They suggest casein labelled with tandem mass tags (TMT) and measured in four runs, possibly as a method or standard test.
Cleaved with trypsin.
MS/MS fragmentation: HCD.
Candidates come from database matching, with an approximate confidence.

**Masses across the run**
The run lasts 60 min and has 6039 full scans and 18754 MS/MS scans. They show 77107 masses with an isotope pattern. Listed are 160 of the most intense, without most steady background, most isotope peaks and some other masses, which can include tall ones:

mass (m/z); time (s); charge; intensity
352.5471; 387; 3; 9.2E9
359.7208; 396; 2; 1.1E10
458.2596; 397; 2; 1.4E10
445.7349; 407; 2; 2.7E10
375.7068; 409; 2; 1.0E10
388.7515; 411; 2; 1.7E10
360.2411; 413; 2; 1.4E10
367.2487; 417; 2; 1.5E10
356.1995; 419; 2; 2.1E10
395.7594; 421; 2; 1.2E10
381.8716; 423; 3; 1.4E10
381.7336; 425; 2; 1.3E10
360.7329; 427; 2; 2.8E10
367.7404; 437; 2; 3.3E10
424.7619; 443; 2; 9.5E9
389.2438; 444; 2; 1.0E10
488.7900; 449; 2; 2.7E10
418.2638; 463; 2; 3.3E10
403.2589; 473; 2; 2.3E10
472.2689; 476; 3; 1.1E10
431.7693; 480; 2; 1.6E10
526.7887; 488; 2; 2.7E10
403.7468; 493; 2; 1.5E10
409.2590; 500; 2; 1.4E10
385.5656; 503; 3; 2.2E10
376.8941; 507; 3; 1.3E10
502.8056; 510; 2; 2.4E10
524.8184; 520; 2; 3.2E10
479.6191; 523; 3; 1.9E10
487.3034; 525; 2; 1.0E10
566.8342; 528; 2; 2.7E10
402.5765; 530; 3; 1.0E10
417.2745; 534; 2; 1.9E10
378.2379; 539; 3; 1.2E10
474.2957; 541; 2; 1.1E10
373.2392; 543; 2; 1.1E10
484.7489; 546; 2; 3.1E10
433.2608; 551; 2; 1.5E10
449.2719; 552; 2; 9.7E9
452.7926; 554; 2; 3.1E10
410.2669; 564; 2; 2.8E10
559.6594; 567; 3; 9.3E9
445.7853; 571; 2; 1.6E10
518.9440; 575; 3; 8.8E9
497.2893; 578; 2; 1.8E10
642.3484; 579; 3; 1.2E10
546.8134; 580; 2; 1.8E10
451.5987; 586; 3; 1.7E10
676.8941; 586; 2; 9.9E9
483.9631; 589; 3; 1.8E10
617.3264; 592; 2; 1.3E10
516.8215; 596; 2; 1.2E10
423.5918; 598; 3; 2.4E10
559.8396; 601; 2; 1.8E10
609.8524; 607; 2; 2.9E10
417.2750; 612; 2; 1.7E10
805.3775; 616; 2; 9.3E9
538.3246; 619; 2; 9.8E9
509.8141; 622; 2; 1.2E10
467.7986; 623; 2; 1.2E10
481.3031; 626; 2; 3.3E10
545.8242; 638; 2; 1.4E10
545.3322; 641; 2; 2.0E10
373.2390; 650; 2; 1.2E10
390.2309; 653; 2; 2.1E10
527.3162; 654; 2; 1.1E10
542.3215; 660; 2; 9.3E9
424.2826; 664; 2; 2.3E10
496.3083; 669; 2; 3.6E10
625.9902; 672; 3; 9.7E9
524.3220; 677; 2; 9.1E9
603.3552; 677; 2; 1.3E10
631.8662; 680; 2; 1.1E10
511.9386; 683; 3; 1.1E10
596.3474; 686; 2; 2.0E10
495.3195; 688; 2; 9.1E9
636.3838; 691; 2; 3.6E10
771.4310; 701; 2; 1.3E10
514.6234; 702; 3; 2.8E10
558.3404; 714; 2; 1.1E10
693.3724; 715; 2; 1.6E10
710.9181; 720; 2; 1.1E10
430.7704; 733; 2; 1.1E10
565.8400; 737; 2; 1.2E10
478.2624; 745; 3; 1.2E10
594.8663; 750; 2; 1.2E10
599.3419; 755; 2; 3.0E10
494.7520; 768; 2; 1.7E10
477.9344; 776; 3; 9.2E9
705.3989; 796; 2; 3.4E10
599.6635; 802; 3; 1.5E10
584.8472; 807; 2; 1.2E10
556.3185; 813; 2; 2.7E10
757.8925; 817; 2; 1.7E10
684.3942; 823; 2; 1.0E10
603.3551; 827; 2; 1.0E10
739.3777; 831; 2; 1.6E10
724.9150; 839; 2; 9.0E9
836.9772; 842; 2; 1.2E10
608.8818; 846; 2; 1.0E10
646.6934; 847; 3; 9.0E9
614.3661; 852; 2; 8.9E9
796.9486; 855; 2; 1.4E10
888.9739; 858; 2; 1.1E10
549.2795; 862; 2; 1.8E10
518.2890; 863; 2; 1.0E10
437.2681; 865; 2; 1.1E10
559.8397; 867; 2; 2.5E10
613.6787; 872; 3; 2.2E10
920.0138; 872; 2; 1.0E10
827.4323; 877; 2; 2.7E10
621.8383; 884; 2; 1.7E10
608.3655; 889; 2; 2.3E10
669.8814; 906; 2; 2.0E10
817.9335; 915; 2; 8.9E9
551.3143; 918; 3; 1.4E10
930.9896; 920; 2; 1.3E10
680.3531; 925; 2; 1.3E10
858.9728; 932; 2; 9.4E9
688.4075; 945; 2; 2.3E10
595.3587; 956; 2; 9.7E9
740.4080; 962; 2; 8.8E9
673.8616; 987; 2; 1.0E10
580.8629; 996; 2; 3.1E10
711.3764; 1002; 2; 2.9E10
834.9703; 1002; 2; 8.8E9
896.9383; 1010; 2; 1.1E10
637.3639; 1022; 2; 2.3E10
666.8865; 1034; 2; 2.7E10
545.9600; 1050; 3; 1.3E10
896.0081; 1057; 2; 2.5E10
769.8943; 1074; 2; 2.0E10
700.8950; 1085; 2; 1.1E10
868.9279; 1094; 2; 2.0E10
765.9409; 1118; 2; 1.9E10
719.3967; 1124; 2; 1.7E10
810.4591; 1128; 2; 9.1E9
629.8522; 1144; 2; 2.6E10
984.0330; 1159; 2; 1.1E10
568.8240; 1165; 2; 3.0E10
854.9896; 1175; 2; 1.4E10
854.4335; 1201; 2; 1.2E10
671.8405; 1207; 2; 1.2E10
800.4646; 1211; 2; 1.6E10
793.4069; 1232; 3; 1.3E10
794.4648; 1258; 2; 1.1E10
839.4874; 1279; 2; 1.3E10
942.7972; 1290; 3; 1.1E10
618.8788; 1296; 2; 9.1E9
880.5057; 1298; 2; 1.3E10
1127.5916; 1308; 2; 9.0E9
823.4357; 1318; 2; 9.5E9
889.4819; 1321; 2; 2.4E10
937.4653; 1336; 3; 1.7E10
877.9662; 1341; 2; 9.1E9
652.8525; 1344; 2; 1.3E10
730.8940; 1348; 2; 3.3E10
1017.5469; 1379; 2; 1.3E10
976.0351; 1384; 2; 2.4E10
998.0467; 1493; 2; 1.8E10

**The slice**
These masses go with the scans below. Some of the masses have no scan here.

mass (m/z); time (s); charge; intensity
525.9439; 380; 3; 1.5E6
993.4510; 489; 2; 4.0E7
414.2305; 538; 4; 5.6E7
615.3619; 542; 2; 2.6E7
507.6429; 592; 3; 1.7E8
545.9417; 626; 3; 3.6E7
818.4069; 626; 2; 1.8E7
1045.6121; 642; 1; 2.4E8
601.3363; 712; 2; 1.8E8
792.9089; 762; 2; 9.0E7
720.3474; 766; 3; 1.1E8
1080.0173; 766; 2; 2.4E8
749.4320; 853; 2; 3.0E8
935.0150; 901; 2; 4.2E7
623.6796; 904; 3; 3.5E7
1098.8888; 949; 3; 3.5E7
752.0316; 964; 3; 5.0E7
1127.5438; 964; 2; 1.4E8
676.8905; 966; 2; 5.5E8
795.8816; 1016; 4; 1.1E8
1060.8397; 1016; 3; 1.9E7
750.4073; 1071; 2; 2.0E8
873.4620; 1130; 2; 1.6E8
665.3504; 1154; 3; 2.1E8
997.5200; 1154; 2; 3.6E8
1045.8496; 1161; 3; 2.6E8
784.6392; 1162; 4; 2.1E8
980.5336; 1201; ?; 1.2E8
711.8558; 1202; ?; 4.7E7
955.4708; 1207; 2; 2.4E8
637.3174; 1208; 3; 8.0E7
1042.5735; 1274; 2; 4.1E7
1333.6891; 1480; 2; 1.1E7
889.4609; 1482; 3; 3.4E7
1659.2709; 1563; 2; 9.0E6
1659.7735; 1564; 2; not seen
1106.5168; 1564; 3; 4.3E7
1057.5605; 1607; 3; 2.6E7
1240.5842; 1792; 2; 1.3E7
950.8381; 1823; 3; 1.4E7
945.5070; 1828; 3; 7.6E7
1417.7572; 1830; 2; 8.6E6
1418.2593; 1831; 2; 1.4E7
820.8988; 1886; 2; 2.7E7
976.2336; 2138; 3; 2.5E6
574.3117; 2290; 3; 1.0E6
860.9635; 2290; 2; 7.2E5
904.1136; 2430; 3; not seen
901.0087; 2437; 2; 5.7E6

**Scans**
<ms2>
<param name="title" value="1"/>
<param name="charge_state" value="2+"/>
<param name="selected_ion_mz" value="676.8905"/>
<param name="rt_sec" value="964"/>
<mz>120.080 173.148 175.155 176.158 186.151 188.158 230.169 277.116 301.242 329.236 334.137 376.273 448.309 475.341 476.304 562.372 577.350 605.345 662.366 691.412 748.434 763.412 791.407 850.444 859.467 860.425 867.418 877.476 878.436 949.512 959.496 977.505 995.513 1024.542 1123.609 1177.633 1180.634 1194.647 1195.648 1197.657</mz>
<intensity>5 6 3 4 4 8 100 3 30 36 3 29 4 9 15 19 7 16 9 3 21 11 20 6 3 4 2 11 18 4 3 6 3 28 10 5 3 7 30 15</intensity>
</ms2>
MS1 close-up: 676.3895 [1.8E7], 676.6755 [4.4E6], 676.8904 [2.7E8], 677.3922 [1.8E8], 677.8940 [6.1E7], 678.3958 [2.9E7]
Match: (tmt)-VFEGESVK(tmt) (confidence 99%)
Ions assigned:
230.169: intact tag
329.236: b1
301.242: a1
376.273: y1
1024.542: y7
748.434: y5
791.407: b5
562.372: y3
878.436: b6
605.345: b3
476.304: b2
763.412: a5
877.476: y6
475.341: y2
662.366: b4
577.350: a3
977.505: b7
850.444: a6
120.080: immonium F
448.309: a2
860.425: b6-H2O
949.512: a7
691.412: y4
277.116: internal FE
959.496: b7-H2O
859.467: y6-H2O
334.137: internal FEG

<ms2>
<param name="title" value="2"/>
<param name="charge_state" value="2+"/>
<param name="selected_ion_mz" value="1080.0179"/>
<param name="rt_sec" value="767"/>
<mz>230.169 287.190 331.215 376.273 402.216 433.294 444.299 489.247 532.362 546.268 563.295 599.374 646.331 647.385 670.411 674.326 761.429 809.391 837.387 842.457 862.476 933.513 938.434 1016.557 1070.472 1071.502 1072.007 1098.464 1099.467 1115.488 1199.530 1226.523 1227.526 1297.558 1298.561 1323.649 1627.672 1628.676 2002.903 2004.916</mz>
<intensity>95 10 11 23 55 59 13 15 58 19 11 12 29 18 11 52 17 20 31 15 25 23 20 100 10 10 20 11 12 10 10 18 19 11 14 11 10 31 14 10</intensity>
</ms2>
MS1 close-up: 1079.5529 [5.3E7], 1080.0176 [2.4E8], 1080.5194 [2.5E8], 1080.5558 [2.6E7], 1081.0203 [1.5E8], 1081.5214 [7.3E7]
Match: (tmt)-GDSGQYTC(cam)QATNDVGK(tmt) (confidence 99%)
Ions assigned:
230.169: intact tag
433.294: y2
532.362: y3
402.216: b2
674.326: b5
837.387: b6
646.331: a5
862.476: y6
376.273: y1
933.513: y7
809.391: a6
1072.007: parent-NH3^2+i
938.434: b7
546.268: b4
1227.526: b9+i
647.385: y4
1226.523: b9
761.429: y5
489.247: b3
1298.561: b10+i
1099.467: b8+i
1098.464: b8
1297.558: b10
1071.502: parent-NH3^2
1070.472: a8
1627.672: b13
287.190: b1

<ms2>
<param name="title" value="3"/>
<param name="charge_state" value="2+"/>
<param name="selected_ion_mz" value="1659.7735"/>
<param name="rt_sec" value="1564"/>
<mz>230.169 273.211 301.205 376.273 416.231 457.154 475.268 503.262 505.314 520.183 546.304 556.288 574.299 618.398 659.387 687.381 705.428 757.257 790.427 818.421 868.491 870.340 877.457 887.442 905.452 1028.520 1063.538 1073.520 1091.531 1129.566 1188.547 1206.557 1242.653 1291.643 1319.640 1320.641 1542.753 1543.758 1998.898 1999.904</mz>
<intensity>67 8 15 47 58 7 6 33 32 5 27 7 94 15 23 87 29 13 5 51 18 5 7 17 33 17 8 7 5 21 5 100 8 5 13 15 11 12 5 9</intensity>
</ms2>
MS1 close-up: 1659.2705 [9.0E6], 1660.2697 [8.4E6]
Match: (tmt)-ADSAIMSWDIPEDDGGGEITC(cam)YSIEK(tmt) via the M+1 peak (confidence 99%)
Ions assigned:
1206.557: b9
574.299: b4
687.381: b5
230.169: intact tag
416.231: b2
818.421: b6
376.273: y1
503.262: b3
905.452: b7
505.314: y2
705.428: y4
546.304: a4
659.387: a5
1129.566: y7
868.491: y5
887.442: b7-H2O
1028.520: y6
618.398: y3
301.205: b1
1320.641: b10+i
1319.640: b10
1543.758: y12+i
1542.753: y12
1999.904: y16+i
1063.538: a8
273.211: a1
1242.653: y8
1073.520: b8-H2O
556.288: b4-H2O
877.457: a7
457.154: internal PEDD
475.268: a3
1091.531: b8
790.427: a6
1188.547: b9-H2O
1998.898: y16
1291.643: a10
520.183: internal MSWD

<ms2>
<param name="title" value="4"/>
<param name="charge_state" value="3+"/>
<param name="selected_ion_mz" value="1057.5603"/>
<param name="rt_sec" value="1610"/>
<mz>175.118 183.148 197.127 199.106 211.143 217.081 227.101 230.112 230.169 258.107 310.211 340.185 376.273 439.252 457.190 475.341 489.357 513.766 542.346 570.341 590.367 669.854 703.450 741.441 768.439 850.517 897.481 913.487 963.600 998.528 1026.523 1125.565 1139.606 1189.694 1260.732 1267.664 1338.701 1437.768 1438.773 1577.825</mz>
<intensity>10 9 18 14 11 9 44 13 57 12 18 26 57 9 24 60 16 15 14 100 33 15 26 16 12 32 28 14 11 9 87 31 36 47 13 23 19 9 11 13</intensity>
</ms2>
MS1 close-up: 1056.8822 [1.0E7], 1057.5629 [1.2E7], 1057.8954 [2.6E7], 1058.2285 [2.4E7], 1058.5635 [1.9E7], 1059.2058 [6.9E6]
Match: (tmt)-PSRPTEEIQAVDTQEAPEIFLDVK(tmt) (confidence 98%)
Ions assigned:
570.341: b3
1026.523: b7
475.341: y2
230.169: intact tag
376.273: y1
1189.694: y8
227.101: internal PE
1139.606: b8
590.367: y3
850.517: y5
897.481: b6
703.450: y4
340.185: internal PEI
457.190: internal PTEE
1267.664: b9
1338.701: b10
513.766: b7^2
669.854: b10^2
199.106: internal PT
542.346: a3
230.112: internal TQ
1260.732: y9
768.439: b5
258.107: internal QE
963.600: y6
1438.773: b11+i
1437.768: b11
217.081: internal DT

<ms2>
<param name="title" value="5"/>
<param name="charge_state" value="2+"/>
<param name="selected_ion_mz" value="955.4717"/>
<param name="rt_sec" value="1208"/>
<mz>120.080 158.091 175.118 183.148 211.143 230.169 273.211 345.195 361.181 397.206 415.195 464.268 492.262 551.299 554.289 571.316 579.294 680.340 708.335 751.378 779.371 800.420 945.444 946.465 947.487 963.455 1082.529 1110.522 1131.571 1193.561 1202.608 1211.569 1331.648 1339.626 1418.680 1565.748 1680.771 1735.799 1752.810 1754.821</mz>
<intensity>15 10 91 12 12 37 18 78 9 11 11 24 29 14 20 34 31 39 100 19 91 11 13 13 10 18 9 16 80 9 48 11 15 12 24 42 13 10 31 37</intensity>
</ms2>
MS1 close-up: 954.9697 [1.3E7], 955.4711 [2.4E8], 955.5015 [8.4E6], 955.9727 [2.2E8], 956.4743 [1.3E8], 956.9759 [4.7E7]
Match: (tmt)-DFSEAPSFTQPLADR (confidence 99%)
Ions assigned:
708.335: b4
175.118: y1
779.371: b5
1131.571: y10
345.195: b1
1202.608: y11
1565.748: y14
680.340: a4
230.169: intact tag
571.316: y5
579.294: b3
492.262: b2
464.268: a2
1418.680: y13
554.289: y5-NH3
751.378: a5
963.455: b7
1110.522: b8
120.080: immonium F
1331.648: y12
551.299: a3
946.465: parent-H2O^2
945.444: b7-H2O
211.143: internal PL
183.148: internal PL-CO
1339.626: b10
1211.569: b9
397.206: internal PLAD
800.420: y7
947.487: y8
158.091: y1-NH3
361.181: y3
1193.561: b9-H2O
1082.529: a8

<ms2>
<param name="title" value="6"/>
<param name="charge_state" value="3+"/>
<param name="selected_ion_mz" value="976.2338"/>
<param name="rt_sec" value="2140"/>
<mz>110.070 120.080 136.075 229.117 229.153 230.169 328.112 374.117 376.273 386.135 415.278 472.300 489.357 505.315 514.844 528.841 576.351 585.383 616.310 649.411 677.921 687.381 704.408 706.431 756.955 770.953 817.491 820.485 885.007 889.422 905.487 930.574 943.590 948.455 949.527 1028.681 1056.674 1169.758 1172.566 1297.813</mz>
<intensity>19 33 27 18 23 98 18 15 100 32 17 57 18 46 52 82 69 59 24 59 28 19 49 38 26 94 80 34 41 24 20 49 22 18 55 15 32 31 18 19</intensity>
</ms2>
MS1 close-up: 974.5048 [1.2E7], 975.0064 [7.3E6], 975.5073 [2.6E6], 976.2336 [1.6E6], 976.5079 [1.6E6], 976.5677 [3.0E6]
Match: (tmt)-K(tmt)LENLLQGGEVEEVILQAEK(tmt) (confidence 99%)
Ions assigned:
376.273: y1
230.169: intact tag
770.953: b10^2
528.841: b5^2
817.491: y5
576.351: y3
585.383: b6^2
649.411: b7^2
472.300: b4^2
949.527: b13^2
930.574: y6
704.408: y4
505.315: y2
885.007: b12^2
706.431: b9^2
820.485: b11^2
1056.674: b5
1169.758: b6
677.921: b8^2
943.590: b4
687.381: y4-NH3
1297.813: b7
229.117: internal EV
415.278: b3^2
1028.681: a5

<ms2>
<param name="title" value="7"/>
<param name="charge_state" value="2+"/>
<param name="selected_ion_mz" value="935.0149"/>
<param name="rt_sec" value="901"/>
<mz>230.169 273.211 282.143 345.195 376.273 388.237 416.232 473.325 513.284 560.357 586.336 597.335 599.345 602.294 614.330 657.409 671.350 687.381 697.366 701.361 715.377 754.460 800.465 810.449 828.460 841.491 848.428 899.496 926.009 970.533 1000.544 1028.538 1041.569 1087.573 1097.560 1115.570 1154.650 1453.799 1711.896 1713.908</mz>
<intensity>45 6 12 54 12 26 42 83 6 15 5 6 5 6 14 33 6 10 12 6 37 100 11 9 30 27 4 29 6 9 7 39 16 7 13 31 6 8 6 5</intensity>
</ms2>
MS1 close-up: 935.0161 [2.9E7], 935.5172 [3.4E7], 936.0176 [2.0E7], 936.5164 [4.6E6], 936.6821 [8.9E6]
Match: (tmt)-DAPTTLAESPPSPK(tmt) (confidence 99%)
Ions assigned:
754.460: y5
473.325: y2
345.195: b1
230.169: intact tag
416.232: b2
1028.538: b8
715.377: b5
657.409: y4
1115.570: b9
828.460: b6
899.496: b7
841.491: y6
388.237: a2
1041.569: y8
560.357: y3
614.330: b4
1097.560: b9-H2O
697.366: b5-H2O
282.143: internal SPP
376.273: y1
800.465: a6
687.381: a5
970.533: y7
810.449: b6-H2O
1453.799: y12
1087.573: a9
1000.544: a8
926.009: parent-H2O^2
513.284: b3
1154.650: y9
586.336: a4

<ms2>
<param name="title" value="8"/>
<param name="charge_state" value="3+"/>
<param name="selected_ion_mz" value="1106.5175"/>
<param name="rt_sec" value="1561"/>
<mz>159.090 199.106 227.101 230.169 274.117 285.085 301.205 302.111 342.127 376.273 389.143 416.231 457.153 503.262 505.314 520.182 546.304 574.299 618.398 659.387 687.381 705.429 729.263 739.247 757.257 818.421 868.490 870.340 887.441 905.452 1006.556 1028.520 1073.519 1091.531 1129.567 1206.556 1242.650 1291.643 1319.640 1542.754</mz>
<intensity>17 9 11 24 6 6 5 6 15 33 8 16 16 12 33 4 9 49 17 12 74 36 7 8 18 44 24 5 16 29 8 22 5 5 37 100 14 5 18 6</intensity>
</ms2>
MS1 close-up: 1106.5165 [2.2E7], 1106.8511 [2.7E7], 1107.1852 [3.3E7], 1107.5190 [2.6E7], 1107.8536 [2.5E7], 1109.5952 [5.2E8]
Match: (tmt)-ADSAIMSWDIPEDDGGGEITC(cam)YSIEK(tmt) (confidence 99%)
Ions assigned:
1206.556: b9
687.381: b5
574.299: b4
818.421: b6
1129.567: y7
705.429: y4
376.273: y1
505.314: y2
905.452: b7
230.169: intact tag
868.490: y5
1028.520: y6
1319.640: b10
159.090: immonium W
618.398: y3
887.441: b7-H2O
457.153: internal PEDD
416.231: b2
342.127: internal PED
1242.650: y8
659.387: a5
503.262: b3
227.101: internal PE
546.304: a4
199.106: internal PE-CO
389.143: internal SWD
274.117: internal SW
1542.754: y12
302.111: internal WD
1073.519: b8-H2O
1291.643: a10
301.205: b1
1091.531: b8
520.182: internal MSWD

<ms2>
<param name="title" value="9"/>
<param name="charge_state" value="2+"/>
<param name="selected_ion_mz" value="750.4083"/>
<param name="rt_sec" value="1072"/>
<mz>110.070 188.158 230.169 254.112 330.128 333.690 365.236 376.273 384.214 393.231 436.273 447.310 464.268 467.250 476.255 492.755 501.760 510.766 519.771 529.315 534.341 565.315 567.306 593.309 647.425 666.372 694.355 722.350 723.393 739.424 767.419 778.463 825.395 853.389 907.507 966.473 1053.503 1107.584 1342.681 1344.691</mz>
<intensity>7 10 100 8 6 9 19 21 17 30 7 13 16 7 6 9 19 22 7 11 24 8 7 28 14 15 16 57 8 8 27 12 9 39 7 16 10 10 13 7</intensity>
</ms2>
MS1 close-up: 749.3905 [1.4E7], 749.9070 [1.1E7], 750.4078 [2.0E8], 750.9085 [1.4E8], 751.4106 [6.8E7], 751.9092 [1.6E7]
Match: (tmt)-YAEEMLSAK(tmt) (confidence 99%)
Ions assigned:
230.169: intact tag
722.350: b4
853.389: b5
393.231: b1
593.309: b3
534.341: y3
376.273: y1
365.236: a1
694.355: a4
966.473: b6
464.268: b2
647.425: y4
447.310: y2
778.463: y5
1107.584: y8
1053.503: b7
825.395: a5
565.315: a3
436.273: a2
907.507: y6
330.128: internal AEE

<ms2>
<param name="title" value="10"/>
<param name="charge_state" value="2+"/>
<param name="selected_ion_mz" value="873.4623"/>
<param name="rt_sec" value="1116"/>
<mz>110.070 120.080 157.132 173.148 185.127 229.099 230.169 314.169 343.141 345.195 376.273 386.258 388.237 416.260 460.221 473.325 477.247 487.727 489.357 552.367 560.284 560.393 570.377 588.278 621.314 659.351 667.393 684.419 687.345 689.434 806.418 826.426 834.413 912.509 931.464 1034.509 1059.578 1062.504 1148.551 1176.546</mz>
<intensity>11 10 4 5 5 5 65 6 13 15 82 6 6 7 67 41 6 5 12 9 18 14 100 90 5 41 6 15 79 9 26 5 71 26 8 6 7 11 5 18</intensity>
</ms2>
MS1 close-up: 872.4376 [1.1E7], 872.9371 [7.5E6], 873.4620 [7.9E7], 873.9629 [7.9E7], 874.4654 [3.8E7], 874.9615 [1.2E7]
Match: (tmt)-DDQVFPMNPPK(tmt) (confidence 99%)
Ions assigned:
570.377: y3
588.278: b3
376.273: y1
687.345: b4
834.413: b5
460.221: b2
230.169: intact tag
659.351: a4
473.325: y2
806.418: a5
912.509: y6
1176.546: b8
560.284: a3
345.195: b1
684.419: y4
343.141: internal PMN
1062.504: b7
120.080: immonium F
552.367: y3-H2O
931.464: b6
1059.578: y7
667.393: y4-NH3
1034.509: a7
1148.551: a8
229.099: internal PM

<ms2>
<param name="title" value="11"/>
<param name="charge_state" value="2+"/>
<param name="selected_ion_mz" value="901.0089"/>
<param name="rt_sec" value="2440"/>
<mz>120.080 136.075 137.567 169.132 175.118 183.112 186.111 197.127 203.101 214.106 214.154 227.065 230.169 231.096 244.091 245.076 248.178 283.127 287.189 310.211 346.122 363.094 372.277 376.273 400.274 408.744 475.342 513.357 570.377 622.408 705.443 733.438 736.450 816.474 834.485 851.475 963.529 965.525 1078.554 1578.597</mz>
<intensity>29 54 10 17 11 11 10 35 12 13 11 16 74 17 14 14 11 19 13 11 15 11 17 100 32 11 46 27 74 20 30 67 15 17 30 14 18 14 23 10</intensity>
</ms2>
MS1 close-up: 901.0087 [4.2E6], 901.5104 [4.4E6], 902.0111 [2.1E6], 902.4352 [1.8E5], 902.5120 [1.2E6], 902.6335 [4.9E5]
Match: no peptide assigned

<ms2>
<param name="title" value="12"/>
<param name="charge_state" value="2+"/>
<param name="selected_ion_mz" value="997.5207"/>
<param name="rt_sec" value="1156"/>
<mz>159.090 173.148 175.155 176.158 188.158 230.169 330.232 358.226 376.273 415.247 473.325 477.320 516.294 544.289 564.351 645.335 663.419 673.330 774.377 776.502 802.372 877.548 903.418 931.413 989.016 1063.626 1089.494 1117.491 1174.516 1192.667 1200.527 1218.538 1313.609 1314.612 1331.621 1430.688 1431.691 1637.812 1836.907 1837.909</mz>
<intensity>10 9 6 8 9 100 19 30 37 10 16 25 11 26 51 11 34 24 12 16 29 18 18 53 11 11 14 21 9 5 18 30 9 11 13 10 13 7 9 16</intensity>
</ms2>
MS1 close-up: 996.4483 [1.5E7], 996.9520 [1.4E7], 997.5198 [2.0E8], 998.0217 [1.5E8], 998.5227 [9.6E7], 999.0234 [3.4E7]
Match: (tmt)-QGEEEEWTIVSTK(tmt) (confidence 99%)
Ions assigned:
230.169: intact tag
931.413: b6
564.351: y3
376.273: y1
663.419: y4
358.226: b1
1218.538: b8
802.372: b5
544.289: b3
477.320: y2
673.330: b4
1117.491: b7
330.232: a1
877.548: y6
903.418: a6
1200.527: b8-H2O
776.502: y5
1089.494: a7
1331.621: b9
1431.691: b10+i
774.377: a5
1063.626: y7
989.016: parent-NH3^2
1314.612: b9-H2O+i
516.294: a3
645.335: a4
415.247: b2
1430.688: b10
159.090: immonium W
1313.609: b9-H2O
1192.667: y8

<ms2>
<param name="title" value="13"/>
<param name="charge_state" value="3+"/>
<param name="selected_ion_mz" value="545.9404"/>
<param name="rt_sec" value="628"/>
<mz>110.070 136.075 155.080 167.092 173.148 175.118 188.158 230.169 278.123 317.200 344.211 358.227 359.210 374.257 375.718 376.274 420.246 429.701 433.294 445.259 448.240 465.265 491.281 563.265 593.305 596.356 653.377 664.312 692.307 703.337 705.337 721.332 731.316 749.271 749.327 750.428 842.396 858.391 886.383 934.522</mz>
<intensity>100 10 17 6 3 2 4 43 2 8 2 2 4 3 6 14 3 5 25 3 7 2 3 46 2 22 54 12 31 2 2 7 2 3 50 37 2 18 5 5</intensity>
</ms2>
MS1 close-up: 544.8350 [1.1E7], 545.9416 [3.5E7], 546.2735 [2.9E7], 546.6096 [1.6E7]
Match: (tmt)-SMDEGHPGYGK(tmt) (confidence 99%)
Ions assigned:
110.070: immonium H
653.377: y4
749.327: b5
563.265: b3
230.169: intact tag
750.428: y5
692.307: b4
433.294: y2
596.356: y3
858.391: a6
155.080: internal PG
376.274: y1
664.312: a4
136.075: immonium Y
317.200: b1
448.240: b2
721.332: a5
375.718: y5^2
886.383: b6
420.246: a2
731.316: b5-H2O

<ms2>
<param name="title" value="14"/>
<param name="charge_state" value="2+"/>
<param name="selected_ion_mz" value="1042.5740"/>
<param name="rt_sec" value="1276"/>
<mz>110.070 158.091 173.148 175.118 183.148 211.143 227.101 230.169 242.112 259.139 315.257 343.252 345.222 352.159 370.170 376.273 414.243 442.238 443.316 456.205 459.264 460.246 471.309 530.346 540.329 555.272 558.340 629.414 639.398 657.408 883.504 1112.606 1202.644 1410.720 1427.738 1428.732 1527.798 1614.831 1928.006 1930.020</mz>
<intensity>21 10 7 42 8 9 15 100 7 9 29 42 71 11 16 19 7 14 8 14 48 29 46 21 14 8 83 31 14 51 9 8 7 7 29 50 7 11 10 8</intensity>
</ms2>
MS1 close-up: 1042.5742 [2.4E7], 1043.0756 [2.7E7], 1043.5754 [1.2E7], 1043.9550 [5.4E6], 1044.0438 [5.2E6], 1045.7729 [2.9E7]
Match: (tmt)-LQSVPETQVSVLDNGLR (confidence 99%)
Ions assigned:
230.169: intact tag
558.340: b3
345.222: y3
657.408: b4
1428.732: y13+i
459.264: y4
471.309: b2
343.252: b1
175.118: y1
629.414: a4
1427.738: y13
315.257: a1
530.346: a3
227.101: internal PE
540.329: b3-H2O
456.205: internal PETQ
442.238: y4-NH3
639.398: b4-H2O
158.091: y1-NH3
883.504: b6
555.272: internal PETQV
443.316: a2
1112.606: b8
1410.720: y13-NH3

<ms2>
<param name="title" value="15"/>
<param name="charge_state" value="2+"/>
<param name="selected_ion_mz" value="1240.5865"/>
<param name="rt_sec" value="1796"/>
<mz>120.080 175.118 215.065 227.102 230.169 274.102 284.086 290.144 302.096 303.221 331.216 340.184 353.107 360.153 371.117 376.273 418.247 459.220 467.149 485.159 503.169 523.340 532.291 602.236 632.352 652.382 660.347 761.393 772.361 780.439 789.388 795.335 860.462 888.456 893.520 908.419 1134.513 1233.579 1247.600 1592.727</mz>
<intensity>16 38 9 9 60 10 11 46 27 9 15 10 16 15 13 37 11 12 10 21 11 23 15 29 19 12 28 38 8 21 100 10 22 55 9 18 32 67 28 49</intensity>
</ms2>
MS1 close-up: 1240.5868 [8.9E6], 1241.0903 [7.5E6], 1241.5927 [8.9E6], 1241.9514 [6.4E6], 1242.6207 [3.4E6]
Match: (tmt)-TSNQEVPFDVPELWFGDDR (confidence 99%)
Ions assigned:
789.388: b5
1233.579: y10
230.169: intact tag
888.456: b6
1592.727: y13
290.144: y2
761.393: a5
175.118: y1
1134.513: y9
660.347: b4
1247.600: b9
860.462: a6
632.352: a4
908.419: y7
120.080: immonium F
331.216: b1
532.291: b3
360.153: internal PFD
459.220: internal VPFD
418.247: b2
340.184: internal PEL
795.335: y6
227.102: internal PE
303.221: a1
772.361: b5-NH3

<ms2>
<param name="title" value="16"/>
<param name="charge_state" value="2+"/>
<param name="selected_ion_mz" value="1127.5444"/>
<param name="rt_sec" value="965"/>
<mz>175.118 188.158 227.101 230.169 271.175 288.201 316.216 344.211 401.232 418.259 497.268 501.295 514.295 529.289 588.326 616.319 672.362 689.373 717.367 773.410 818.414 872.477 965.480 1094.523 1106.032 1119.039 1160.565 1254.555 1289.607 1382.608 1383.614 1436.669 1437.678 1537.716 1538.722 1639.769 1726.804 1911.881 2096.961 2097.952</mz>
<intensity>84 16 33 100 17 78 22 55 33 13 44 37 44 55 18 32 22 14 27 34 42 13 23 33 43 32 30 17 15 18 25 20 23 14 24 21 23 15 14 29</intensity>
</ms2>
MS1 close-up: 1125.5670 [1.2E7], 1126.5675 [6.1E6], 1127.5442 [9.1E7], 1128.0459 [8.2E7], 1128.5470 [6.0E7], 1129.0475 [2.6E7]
Match: (tmt)-NGQSTTFEC(cam)QVTGTPEIR (confidence 99%)
Ions assigned:
230.169: intact tag
175.118: y1
288.201: y2
529.289: b3
344.211: b1
514.295: y4
497.268: y4-NH3
818.414: b6
501.295: a3
773.410: y7
1094.523: b8
227.101: internal PE
401.232: b2
1119.039: parent-NH3^2
616.319: b4
1160.565: y10
717.367: b5
1383.614: b10+i
1538.722: y13+i
965.480: b7
1437.678: y12+i
672.362: y6
316.216: a1
1436.669: y12
588.326: a4
1382.608: b10
1254.555: b9
271.175: y2-NH3
1289.607: y11
689.373: a5
1537.716: y13
872.477: y8

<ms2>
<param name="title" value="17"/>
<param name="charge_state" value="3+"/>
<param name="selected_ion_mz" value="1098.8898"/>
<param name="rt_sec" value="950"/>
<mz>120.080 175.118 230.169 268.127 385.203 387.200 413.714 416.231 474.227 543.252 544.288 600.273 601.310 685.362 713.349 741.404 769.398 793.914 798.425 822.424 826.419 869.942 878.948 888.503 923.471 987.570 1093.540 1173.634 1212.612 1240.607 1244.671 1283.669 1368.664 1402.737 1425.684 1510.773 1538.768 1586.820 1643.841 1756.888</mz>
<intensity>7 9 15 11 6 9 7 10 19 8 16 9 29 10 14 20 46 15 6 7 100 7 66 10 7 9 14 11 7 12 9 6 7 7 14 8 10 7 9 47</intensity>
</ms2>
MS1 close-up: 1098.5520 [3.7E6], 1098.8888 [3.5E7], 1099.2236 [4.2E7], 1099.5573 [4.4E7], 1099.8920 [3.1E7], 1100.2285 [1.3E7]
Match: (tmt)-GEQGPAGPP(ox)GFQGLP(ox)GPSGTAGEVGK(tmt)P(ox)GER (confidence 75%)
Ions assigned:
826.419: b7
878.948: y16^2
1756.888: y16
769.398: b6
601.310: b4
741.404: a6
474.227: y4
544.288: b3
230.169: intact tag
793.914: y14^2
1425.684: b13
1093.540: b10
1240.607: b11
268.127: internal GPP(ox)
1173.634: y9
888.503: y6
416.231: b2
1538.768: b14
175.118: y1
987.570: y7
1244.671: y10
1643.841: y15
600.273: internal PP(ox)GFQG
1510.773: a14
543.252: internal PP(ox)GFQ
1402.737: y12
1368.664: b12
1586.820: y14
923.471: b8
120.080: immonium F
1212.612: a11
869.942: y16-H2O^2
822.424: y15^2
798.425: a7

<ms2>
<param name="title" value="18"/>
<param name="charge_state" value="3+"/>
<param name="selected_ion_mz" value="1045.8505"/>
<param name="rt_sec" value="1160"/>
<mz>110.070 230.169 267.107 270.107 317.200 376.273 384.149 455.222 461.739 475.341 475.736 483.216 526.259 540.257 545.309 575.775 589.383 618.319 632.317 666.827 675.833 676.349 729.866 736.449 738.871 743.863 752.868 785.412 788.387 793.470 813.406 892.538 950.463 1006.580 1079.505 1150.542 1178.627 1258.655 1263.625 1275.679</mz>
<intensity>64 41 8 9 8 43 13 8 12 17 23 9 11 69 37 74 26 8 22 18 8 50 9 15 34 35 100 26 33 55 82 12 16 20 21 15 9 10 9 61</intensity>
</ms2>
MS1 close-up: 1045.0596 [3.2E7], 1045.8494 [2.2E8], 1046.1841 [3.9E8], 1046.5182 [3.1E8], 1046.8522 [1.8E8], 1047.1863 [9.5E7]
Match: (tmt)-LMYEHNLQRTAC(cam)NMTYGSFGGVK(tmt) (confidence 85%)
Ions assigned:
110.070: immonium H
376.273: y1
230.169: intact tag
589.383: y4
475.341: y2
736.449: y5

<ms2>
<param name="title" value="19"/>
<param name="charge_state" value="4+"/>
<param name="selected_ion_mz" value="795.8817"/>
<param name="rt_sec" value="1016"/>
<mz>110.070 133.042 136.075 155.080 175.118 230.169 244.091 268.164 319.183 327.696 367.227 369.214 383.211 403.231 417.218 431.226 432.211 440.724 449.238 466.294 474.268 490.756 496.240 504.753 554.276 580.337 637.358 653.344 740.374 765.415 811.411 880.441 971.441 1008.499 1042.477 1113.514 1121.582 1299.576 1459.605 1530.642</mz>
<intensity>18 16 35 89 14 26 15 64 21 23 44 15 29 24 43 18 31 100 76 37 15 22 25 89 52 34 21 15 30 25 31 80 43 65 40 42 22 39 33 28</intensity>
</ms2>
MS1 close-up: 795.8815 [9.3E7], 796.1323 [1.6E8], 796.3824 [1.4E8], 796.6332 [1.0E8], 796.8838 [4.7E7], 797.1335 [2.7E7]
Match: (tmt)-HVNGQDQIVPGLYAC(cam)GEAAC(cam)ASVHGANR (confidence 99%)
Ions assigned:
440.724: b6^2
155.080: internal PG
504.753: b7^2
880.441: b6
1008.499: b7
268.164: internal PGL
554.276: y5
367.227: b1
971.441: y9
417.218: y4
1113.514: y11
1042.477: y10
1299.576: y13
466.294: b2
136.075: immonium Y
580.337: b3
1459.605: y14
432.211: b6-NH3^2
811.411: y8
740.374: y7
383.211: b5^2
1530.642: y15
230.169: intact tag
496.240: b7-NH3^2
765.415: b5
1121.582: b8
319.183: b4^2
637.358: b4
431.226: internal PGLY
110.070: immonium H
133.042: immonium C(cam)
653.344: y6
244.091: internal QD
175.118: y1

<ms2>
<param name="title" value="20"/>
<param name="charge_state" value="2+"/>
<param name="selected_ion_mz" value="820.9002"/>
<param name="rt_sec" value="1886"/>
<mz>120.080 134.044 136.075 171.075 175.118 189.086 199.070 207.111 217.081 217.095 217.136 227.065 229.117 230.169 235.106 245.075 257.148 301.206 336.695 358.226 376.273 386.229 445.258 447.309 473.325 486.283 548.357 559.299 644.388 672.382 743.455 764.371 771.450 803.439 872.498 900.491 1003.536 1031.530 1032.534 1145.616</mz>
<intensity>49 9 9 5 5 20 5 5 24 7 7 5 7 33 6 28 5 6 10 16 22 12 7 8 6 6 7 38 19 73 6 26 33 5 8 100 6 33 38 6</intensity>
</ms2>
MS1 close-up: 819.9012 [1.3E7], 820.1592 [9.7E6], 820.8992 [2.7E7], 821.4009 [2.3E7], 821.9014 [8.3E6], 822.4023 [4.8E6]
Match: (tmt)-QSNLVEMIFSED (confidence 99%)
Ions assigned:
900.491: b6
672.382: b4
120.080: immonium F
1032.534: b7+i
559.299: b3
230.169: intact tag
1031.530: b7
771.450: b5
245.075: y2-H2O
217.081: internal SE
189.086: internal SE-CO
644.388: a4
358.226: b1
134.044: y1
872.498: a6
217.095: internal FS-H2O
229.117: internal VE
445.258: b2
743.455: a5
235.106: internal FS
1003.536: a7
199.070: internal SE-H2O
207.111: internal FS-CO

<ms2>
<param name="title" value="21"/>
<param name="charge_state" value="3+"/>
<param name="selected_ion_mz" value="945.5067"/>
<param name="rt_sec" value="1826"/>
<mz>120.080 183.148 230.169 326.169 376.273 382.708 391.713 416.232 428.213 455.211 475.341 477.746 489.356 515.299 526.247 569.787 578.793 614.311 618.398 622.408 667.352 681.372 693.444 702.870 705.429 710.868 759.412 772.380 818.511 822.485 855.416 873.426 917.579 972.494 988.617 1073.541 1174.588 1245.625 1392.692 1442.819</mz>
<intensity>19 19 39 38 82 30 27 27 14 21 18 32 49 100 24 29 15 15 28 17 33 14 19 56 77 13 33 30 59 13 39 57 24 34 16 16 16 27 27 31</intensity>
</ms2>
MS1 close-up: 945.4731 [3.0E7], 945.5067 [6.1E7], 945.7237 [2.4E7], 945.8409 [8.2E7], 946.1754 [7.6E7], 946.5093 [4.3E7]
Match: (tmt)-GEVPC(cam)TVTTAFPLDEAVLSELK(tmt) (confidence 99%)
Ions assigned:
515.299: b3
376.273: y1
705.429: y4
818.511: y5
873.426: b6
489.356: y2
230.169: intact tag
855.416: b6-H2O
326.169: internal EVP
972.494: b7
1442.819: y11
772.380: b5
618.398: y3
1392.692: b11
1245.625: b10
416.232: b2
917.579: y6
526.247: internal PLDEA
455.211: internal PLDE
120.080: immonium F
1174.588: b9
1073.541: b8
988.617: y7

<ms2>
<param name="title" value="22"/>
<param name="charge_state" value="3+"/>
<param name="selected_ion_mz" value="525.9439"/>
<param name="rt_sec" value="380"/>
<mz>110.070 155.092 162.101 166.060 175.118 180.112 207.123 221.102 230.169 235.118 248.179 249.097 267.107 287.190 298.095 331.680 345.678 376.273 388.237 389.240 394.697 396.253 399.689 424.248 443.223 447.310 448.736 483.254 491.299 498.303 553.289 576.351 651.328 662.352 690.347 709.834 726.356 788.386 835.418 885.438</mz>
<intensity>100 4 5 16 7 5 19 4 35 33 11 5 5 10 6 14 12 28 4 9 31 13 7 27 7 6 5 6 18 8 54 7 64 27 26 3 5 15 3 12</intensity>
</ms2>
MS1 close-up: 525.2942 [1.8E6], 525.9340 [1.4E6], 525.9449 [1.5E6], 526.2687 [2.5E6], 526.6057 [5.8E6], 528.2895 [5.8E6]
Match: (tmt)-THEEHHEAK(tmt) (confidence 95%)
Ions assigned:
110.070: immonium H
230.169: intact tag
376.273: y1
576.351: y3
447.310: y2
726.356: b4

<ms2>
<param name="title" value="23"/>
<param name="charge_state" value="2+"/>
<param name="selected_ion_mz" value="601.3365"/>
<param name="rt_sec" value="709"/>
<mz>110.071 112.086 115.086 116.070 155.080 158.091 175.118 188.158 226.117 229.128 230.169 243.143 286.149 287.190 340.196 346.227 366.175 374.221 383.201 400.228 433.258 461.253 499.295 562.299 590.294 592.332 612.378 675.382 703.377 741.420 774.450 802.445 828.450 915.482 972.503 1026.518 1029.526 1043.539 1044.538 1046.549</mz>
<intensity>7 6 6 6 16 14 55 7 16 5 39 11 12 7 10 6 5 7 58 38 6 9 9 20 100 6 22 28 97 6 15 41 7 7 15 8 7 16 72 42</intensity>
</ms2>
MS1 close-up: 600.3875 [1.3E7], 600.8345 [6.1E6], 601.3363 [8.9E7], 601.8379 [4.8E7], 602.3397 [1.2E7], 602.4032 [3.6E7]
Match: (tmt)-GSSELVPGAR (confidence 99%)
Ions assigned:
590.294: b4
703.377: b5
383.201: y4-NH3
175.118: y1
802.445: b6
230.169: intact tag
400.228: y4
675.382: a5
612.378: y6
562.299: a4
226.117: internal PGA
155.080: internal PG
774.450: a6
158.091: y1-NH3
286.149: y3-NH3
499.295: y5
461.253: b3
287.190: b1
915.482: y9
828.450: y8
374.221: b2
112.086: immonium R-NH3
592.332: parent-H2O^2
346.227: a2
741.420: y7
433.258: a3
229.128: y2-NH3

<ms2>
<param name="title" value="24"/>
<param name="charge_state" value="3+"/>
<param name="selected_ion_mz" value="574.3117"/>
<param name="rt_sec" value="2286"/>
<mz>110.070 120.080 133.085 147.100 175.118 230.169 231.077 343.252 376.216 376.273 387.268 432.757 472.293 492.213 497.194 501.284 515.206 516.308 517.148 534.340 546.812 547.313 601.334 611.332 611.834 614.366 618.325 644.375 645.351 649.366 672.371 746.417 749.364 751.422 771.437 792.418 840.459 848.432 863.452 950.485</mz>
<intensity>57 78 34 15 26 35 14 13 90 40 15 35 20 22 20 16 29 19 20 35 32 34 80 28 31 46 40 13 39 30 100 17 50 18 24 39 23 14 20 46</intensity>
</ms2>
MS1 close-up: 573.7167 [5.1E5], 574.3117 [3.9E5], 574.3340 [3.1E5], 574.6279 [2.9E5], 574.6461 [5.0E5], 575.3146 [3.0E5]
Match: (tmt)-IEEAVSAFEELVR (confidence 99%)
Ions assigned:
672.371: b4
601.334: b3
120.080: immonium F
950.485: y8
645.351: y5
792.418: y6
230.169: intact tag
175.118: y1
771.437: b5
840.459: b6-H2O
863.452: y7
472.293: b2
516.308: y4
387.268: y3
343.252: b1
644.375: a4

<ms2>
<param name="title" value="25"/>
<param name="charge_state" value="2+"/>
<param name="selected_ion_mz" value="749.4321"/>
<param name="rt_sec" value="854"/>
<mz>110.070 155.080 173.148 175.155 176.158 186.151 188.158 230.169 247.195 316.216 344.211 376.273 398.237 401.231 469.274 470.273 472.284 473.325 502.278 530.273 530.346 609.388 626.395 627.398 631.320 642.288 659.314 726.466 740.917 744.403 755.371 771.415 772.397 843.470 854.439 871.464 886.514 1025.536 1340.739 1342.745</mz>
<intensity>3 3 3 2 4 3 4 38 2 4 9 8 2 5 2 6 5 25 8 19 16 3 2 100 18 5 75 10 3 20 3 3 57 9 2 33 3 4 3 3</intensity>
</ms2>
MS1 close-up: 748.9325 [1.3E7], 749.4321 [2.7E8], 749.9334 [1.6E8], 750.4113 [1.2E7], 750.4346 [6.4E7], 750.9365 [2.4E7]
Match: (tmt)-NGEEIVPGPK(tmt) (confidence 99%)
Ions assigned:
627.398: y4
659.314: b4
772.397: b5
230.169: intact tag
871.464: b6
473.325: y2
744.403: a5
530.273: b3
631.320: a4
530.346: y3
726.466: y5
344.211: b1
843.470: a6
376.273: y1
502.278: a3
401.231: b2
642.288: b4-NH3
316.216: a1
1025.536: b8
740.917: parent-NH3^2
155.080: internal PG
755.371: b5-NH3
609.388: y4-H2O
854.439: b6-NH3

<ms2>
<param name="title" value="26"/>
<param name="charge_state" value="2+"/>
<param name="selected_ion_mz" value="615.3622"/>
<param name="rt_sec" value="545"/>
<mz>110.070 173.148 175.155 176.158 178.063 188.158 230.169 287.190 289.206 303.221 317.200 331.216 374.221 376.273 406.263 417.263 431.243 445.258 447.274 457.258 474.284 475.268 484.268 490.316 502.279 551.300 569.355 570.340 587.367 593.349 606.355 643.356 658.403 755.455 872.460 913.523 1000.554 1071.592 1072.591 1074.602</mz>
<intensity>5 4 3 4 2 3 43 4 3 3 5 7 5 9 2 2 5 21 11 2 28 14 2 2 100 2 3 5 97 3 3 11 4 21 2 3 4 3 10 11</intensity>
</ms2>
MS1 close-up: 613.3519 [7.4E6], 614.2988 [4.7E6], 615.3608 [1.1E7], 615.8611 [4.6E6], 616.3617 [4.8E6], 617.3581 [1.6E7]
Match: (tmt)-SGTPAPNK(tmt) (confidence 99%)
Ions assigned:
587.367: y3
230.169: intact tag
755.455: y5
475.268: b3
643.356: b5
447.274: a3
376.273: y1
374.221: b2
570.340: y3-NH3
317.200: b1
658.403: y4
289.206: a1
606.355: parent-H2O^2
913.523: y7
569.355: y3-H2O
490.316: y2
457.258: b3-H2O

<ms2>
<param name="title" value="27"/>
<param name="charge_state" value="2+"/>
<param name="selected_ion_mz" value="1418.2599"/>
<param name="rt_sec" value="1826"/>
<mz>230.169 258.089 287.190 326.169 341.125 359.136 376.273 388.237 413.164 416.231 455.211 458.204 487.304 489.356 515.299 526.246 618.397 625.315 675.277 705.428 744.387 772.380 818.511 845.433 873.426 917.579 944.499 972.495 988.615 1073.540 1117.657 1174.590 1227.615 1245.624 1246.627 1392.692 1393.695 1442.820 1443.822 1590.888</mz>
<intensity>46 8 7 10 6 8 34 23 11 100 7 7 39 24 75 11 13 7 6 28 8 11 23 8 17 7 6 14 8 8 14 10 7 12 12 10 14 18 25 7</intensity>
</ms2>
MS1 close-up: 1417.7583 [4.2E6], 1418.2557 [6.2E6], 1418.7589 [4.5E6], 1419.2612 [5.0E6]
Match: (tmt)-GEVPC(cam)TVTTAFPLDEAVLSELK(tmt) via the M+1 peak (confidence 99%)
Ions assigned:
416.231: b2
515.299: b3
230.169: intact tag
487.304: a3
376.273: y1
705.428: y4
1443.822: y11+i
489.356: y2
818.511: y5
388.237: a2
1442.820: y11
873.426: b6
1117.657: y8
972.495: b7
1393.695: b11+i
618.397: y3
1246.627: b10+i
1245.624: b10
526.246: internal PLDEA
772.380: b5
1174.590: b9
1392.692: b11
326.169: internal EVP
744.387: a5
258.089: internal PC(cam)
988.615: y7
1073.540: b8
845.433: a6
359.136: internal PC(cam)T
455.211: internal PLDE
287.190: b1
917.579: y6
625.315: internal PLDEAV
1227.615: b10-H2O
458.204: internal VPC(cam)T
944.499: a7
341.125: internal PC(cam)T-H2O

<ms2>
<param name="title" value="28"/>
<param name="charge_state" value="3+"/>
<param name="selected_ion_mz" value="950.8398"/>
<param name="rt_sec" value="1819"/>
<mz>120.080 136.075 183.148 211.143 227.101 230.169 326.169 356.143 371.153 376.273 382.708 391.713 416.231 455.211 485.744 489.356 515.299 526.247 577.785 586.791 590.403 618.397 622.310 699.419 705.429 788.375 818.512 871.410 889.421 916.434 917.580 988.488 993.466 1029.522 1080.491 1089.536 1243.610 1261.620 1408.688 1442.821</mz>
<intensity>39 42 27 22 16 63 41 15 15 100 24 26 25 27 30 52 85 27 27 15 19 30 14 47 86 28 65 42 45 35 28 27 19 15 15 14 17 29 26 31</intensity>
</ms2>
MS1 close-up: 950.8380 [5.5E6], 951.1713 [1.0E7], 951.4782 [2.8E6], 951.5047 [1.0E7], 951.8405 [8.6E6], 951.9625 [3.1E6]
Against scan 21, the neutral mass is about 16.00 Da heavier. Shared peaks include that scan's b3, y1, y2, y3, y4, y5, y6 and y11. Moved by the same mass: that scan's b5 to 788.375, b6 to 889.421, b7 to 988.488, b8 to 1089.536, b10 to 1261.620.
Match: (tmt)-GEVP(ox)C(cam)TVTTAFPLDEAVLSELK(tmt) (confidence 90%)
Ions assigned:
376.273: y1
705.429: y4
515.299: b3
818.512: y5
230.169: intact tag
489.356: y2
889.421: b6
871.410: b6-H2O
326.169: internal PLD
120.080: immonium F
1442.821: y11
618.397: y3
1261.620: b10
788.375: b5
917.580: y6
455.211: internal PLDE
988.488: b7
183.148: internal PL-CO
526.247: internal PLDEA
1408.688: b11
416.231: b2
211.143: internal PL
1243.610: b10-H2O
1089.536: b8

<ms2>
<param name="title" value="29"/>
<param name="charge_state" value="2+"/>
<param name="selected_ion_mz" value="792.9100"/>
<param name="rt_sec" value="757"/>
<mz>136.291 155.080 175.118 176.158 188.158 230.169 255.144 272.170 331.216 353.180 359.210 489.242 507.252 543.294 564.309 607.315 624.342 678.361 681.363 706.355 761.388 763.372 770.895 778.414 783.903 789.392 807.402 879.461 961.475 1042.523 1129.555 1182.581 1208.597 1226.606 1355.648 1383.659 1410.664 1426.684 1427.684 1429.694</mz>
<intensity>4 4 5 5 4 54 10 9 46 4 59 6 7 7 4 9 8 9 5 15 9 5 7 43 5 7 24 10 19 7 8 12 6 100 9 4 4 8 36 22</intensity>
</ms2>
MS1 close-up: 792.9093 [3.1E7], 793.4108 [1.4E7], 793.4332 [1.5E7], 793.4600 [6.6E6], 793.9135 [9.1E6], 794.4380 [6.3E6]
Match: (tmt)-EPSYTPGPPSAPR (confidence 99%)
Ions assigned:
1226.606: y12
359.210: b1
230.169: intact tag
331.216: a1
778.414: y8
807.402: b5
961.475: b7
706.355: b4
255.144: y2-NH3
879.461: y9
678.361: a4
761.388: y8-NH3
607.315: y6-NH3
272.170: y2
1129.555: y11
624.342: y6
507.252: internal PGPPSA
789.392: b5-H2O
1042.523: y10
543.294: b3
1208.597: y12-H2O
175.118: y1
783.903: parent-H2O^2
681.363: y7
353.180: internal TPGP
155.080: internal PG

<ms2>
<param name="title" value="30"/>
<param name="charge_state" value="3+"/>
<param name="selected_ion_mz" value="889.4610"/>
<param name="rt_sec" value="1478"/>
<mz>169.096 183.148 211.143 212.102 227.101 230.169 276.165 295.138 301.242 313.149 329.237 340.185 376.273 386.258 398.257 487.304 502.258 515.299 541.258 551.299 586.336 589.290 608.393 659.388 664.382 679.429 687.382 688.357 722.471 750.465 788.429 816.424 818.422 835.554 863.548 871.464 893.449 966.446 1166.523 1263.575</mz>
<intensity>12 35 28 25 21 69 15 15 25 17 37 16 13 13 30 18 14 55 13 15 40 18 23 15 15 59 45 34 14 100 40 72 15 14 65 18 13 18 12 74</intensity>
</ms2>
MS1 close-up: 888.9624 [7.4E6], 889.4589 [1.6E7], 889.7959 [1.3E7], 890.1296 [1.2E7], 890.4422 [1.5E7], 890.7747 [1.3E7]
Match: (tmt)-PAPLAALPNTLDPAEYDVSPETR (confidence 99%)
Ions assigned:
750.465: b6
1263.575: y11
230.169: intact tag
863.548: b7
679.429: b5
688.357: y6
398.257: b2
608.393: b4
589.290: y5
966.446: y8
313.149: internal PNT
276.165: y2
295.138: internal PNT-H2O
722.471: a6
502.258: y4
835.554: a7
541.258: internal PNTLD
1166.523: y10

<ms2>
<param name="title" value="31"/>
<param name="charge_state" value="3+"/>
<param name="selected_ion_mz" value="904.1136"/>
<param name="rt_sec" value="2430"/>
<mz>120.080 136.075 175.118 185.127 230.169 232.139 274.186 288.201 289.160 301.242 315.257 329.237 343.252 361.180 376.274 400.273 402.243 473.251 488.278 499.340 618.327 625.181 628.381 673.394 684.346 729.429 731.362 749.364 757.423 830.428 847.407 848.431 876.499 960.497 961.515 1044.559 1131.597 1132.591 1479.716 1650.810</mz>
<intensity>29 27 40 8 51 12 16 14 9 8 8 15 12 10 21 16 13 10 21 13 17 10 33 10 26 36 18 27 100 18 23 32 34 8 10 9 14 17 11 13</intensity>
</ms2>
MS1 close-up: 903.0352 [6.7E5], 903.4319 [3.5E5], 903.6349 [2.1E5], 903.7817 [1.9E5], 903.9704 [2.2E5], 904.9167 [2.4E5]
Match: (tmt)-QDPNYLATMAMDGMEVVILDVR (confidence 90%)
Ions assigned:
230.169: intact tag
175.118: y1
136.075: immonium Y
684.346: b4
847.407: b5
274.186: y2
473.251: b2
960.497: b6

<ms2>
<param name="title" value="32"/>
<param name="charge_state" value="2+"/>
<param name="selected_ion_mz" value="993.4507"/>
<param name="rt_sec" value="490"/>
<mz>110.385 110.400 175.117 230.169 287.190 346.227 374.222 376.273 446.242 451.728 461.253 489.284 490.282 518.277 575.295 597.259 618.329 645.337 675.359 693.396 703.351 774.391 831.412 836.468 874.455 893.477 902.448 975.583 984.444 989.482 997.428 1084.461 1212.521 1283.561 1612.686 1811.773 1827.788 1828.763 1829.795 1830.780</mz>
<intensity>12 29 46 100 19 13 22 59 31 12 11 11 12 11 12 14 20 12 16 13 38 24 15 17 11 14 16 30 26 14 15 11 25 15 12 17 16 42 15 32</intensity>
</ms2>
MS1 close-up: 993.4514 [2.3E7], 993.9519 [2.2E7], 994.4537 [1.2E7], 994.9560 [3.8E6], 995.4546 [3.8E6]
Match: (tmt)-GSSGGQAGASGSAGQYGSDR (confidence 99%)
Ions assigned:
230.169: intact tag
175.117: y1
703.351: b6
984.444: parent-H2O^2
1212.521: y13
774.391: b7
374.222: b2
287.190: b1
675.359: a6
902.448: b9
831.412: b8
1283.561: y14
997.428: y10
597.259: y5
989.482: b10
346.227: a2
490.282: a4
575.295: b5
1612.686: y18
874.455: a9
518.277: b4
1084.461: y11
461.253: b3

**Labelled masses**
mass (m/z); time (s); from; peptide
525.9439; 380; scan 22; (tmt)-THEEHHEAK(tmt)
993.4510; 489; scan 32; (tmt)-GSSGGQAGASGSAGQYGSDR
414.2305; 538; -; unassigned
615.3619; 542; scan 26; (tmt)-SGTPAPNK(tmt)
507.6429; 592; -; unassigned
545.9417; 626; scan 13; (tmt)-SMDEGHPGYGK(tmt)
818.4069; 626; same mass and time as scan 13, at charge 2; (tmt)-SMDEGHPGYGK(tmt)
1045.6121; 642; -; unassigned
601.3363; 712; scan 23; (tmt)-GSSELVPGAR
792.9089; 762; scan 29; (tmt)-EPSYTPGPPSAPR
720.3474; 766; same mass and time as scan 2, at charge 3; (tmt)-GDSGQYTC(cam)QATNDVGK(tmt)
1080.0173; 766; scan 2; (tmt)-GDSGQYTC(cam)QATNDVGK(tmt)
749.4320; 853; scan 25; (tmt)-NGEEIVPGPK(tmt)
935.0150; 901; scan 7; (tmt)-DAPTTLAESPPSPK(tmt)
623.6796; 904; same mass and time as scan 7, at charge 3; (tmt)-DAPTTLAESPPSPK(tmt)
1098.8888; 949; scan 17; (tmt)-GEQGPAGPP(ox)GFQGLP(ox)GPSGTAGEVGK(tmt)P(ox)GER (uncertain)
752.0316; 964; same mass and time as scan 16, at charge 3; (tmt)-NGQSTTFEC(cam)QVTGTPEIR
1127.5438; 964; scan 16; (tmt)-NGQSTTFEC(cam)QVTGTPEIR
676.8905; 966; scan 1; (tmt)-VFEGESVK(tmt)
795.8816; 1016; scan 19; (tmt)-HVNGQDQIVPGLYAC(cam)GEAAC(cam)ASVHGANR
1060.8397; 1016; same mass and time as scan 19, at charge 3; (tmt)-HVNGQDQIVPGLYAC(cam)GEAAC(cam)ASVHGANR
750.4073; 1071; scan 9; (tmt)-YAEEMLSAK(tmt)
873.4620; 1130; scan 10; (tmt)-DDQVFPMNPPK(tmt)
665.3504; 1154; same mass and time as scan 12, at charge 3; (tmt)-QGEEEEWTIVSTK(tmt)
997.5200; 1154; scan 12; (tmt)-QGEEEEWTIVSTK(tmt)
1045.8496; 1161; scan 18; (tmt)-LMYEHNLQRTAC(cam)NMTYGSFGGVK(tmt)
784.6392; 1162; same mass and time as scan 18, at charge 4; (tmt)-LMYEHNLQRTAC(cam)NMTYGSFGGVK(tmt)
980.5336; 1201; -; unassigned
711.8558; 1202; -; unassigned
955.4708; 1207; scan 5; (tmt)-DFSEAPSFTQPLADR
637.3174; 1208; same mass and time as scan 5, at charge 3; (tmt)-DFSEAPSFTQPLADR
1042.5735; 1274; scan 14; (tmt)-LQSVPETQVSVLDNGLR
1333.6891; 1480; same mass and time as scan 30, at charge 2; (tmt)-PAPLAALPNTLDPAEYDVSPETR
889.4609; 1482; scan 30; (tmt)-PAPLAALPNTLDPAEYDVSPETR
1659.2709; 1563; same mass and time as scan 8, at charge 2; (tmt)-ADSAIMSWDIPEDDGGGEITC(cam)YSIEK(tmt)
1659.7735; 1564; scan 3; (tmt)-ADSAIMSWDIPEDDGGGEITC(cam)YSIEK(tmt) via the M+1 peak
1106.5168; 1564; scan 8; (tmt)-ADSAIMSWDIPEDDGGGEITC(cam)YSIEK(tmt)
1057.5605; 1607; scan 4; (tmt)-PSRPTEEIQAVDTQEAPEIFLDVK(tmt)
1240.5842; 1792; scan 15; (tmt)-TSNQEVPFDVPELWFGDDR
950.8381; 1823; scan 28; (tmt)-GEVP(ox)C(cam)TVTTAFPLDEAVLSELK(tmt)
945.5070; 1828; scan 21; (tmt)-GEVPC(cam)TVTTAFPLDEAVLSELK(tmt)
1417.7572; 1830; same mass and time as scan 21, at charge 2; (tmt)-GEVPC(cam)TVTTAFPLDEAVLSELK(tmt)
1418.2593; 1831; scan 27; (tmt)-GEVPC(cam)TVTTAFPLDEAVLSELK(tmt) via the M+1 peak
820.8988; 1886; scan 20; (tmt)-QSNLVEMIFSED
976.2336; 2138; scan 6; (tmt)-K(tmt)LENLLQGGEVEEVILQAEK(tmt)
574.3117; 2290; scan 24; (tmt)-IEEAVSAFEELVR
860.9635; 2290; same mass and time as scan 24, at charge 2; (tmt)-IEEAVSAFEELVR
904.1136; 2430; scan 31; (tmt)-QDPNYLATMAMDGMEVVILDVR
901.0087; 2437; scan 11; unassigned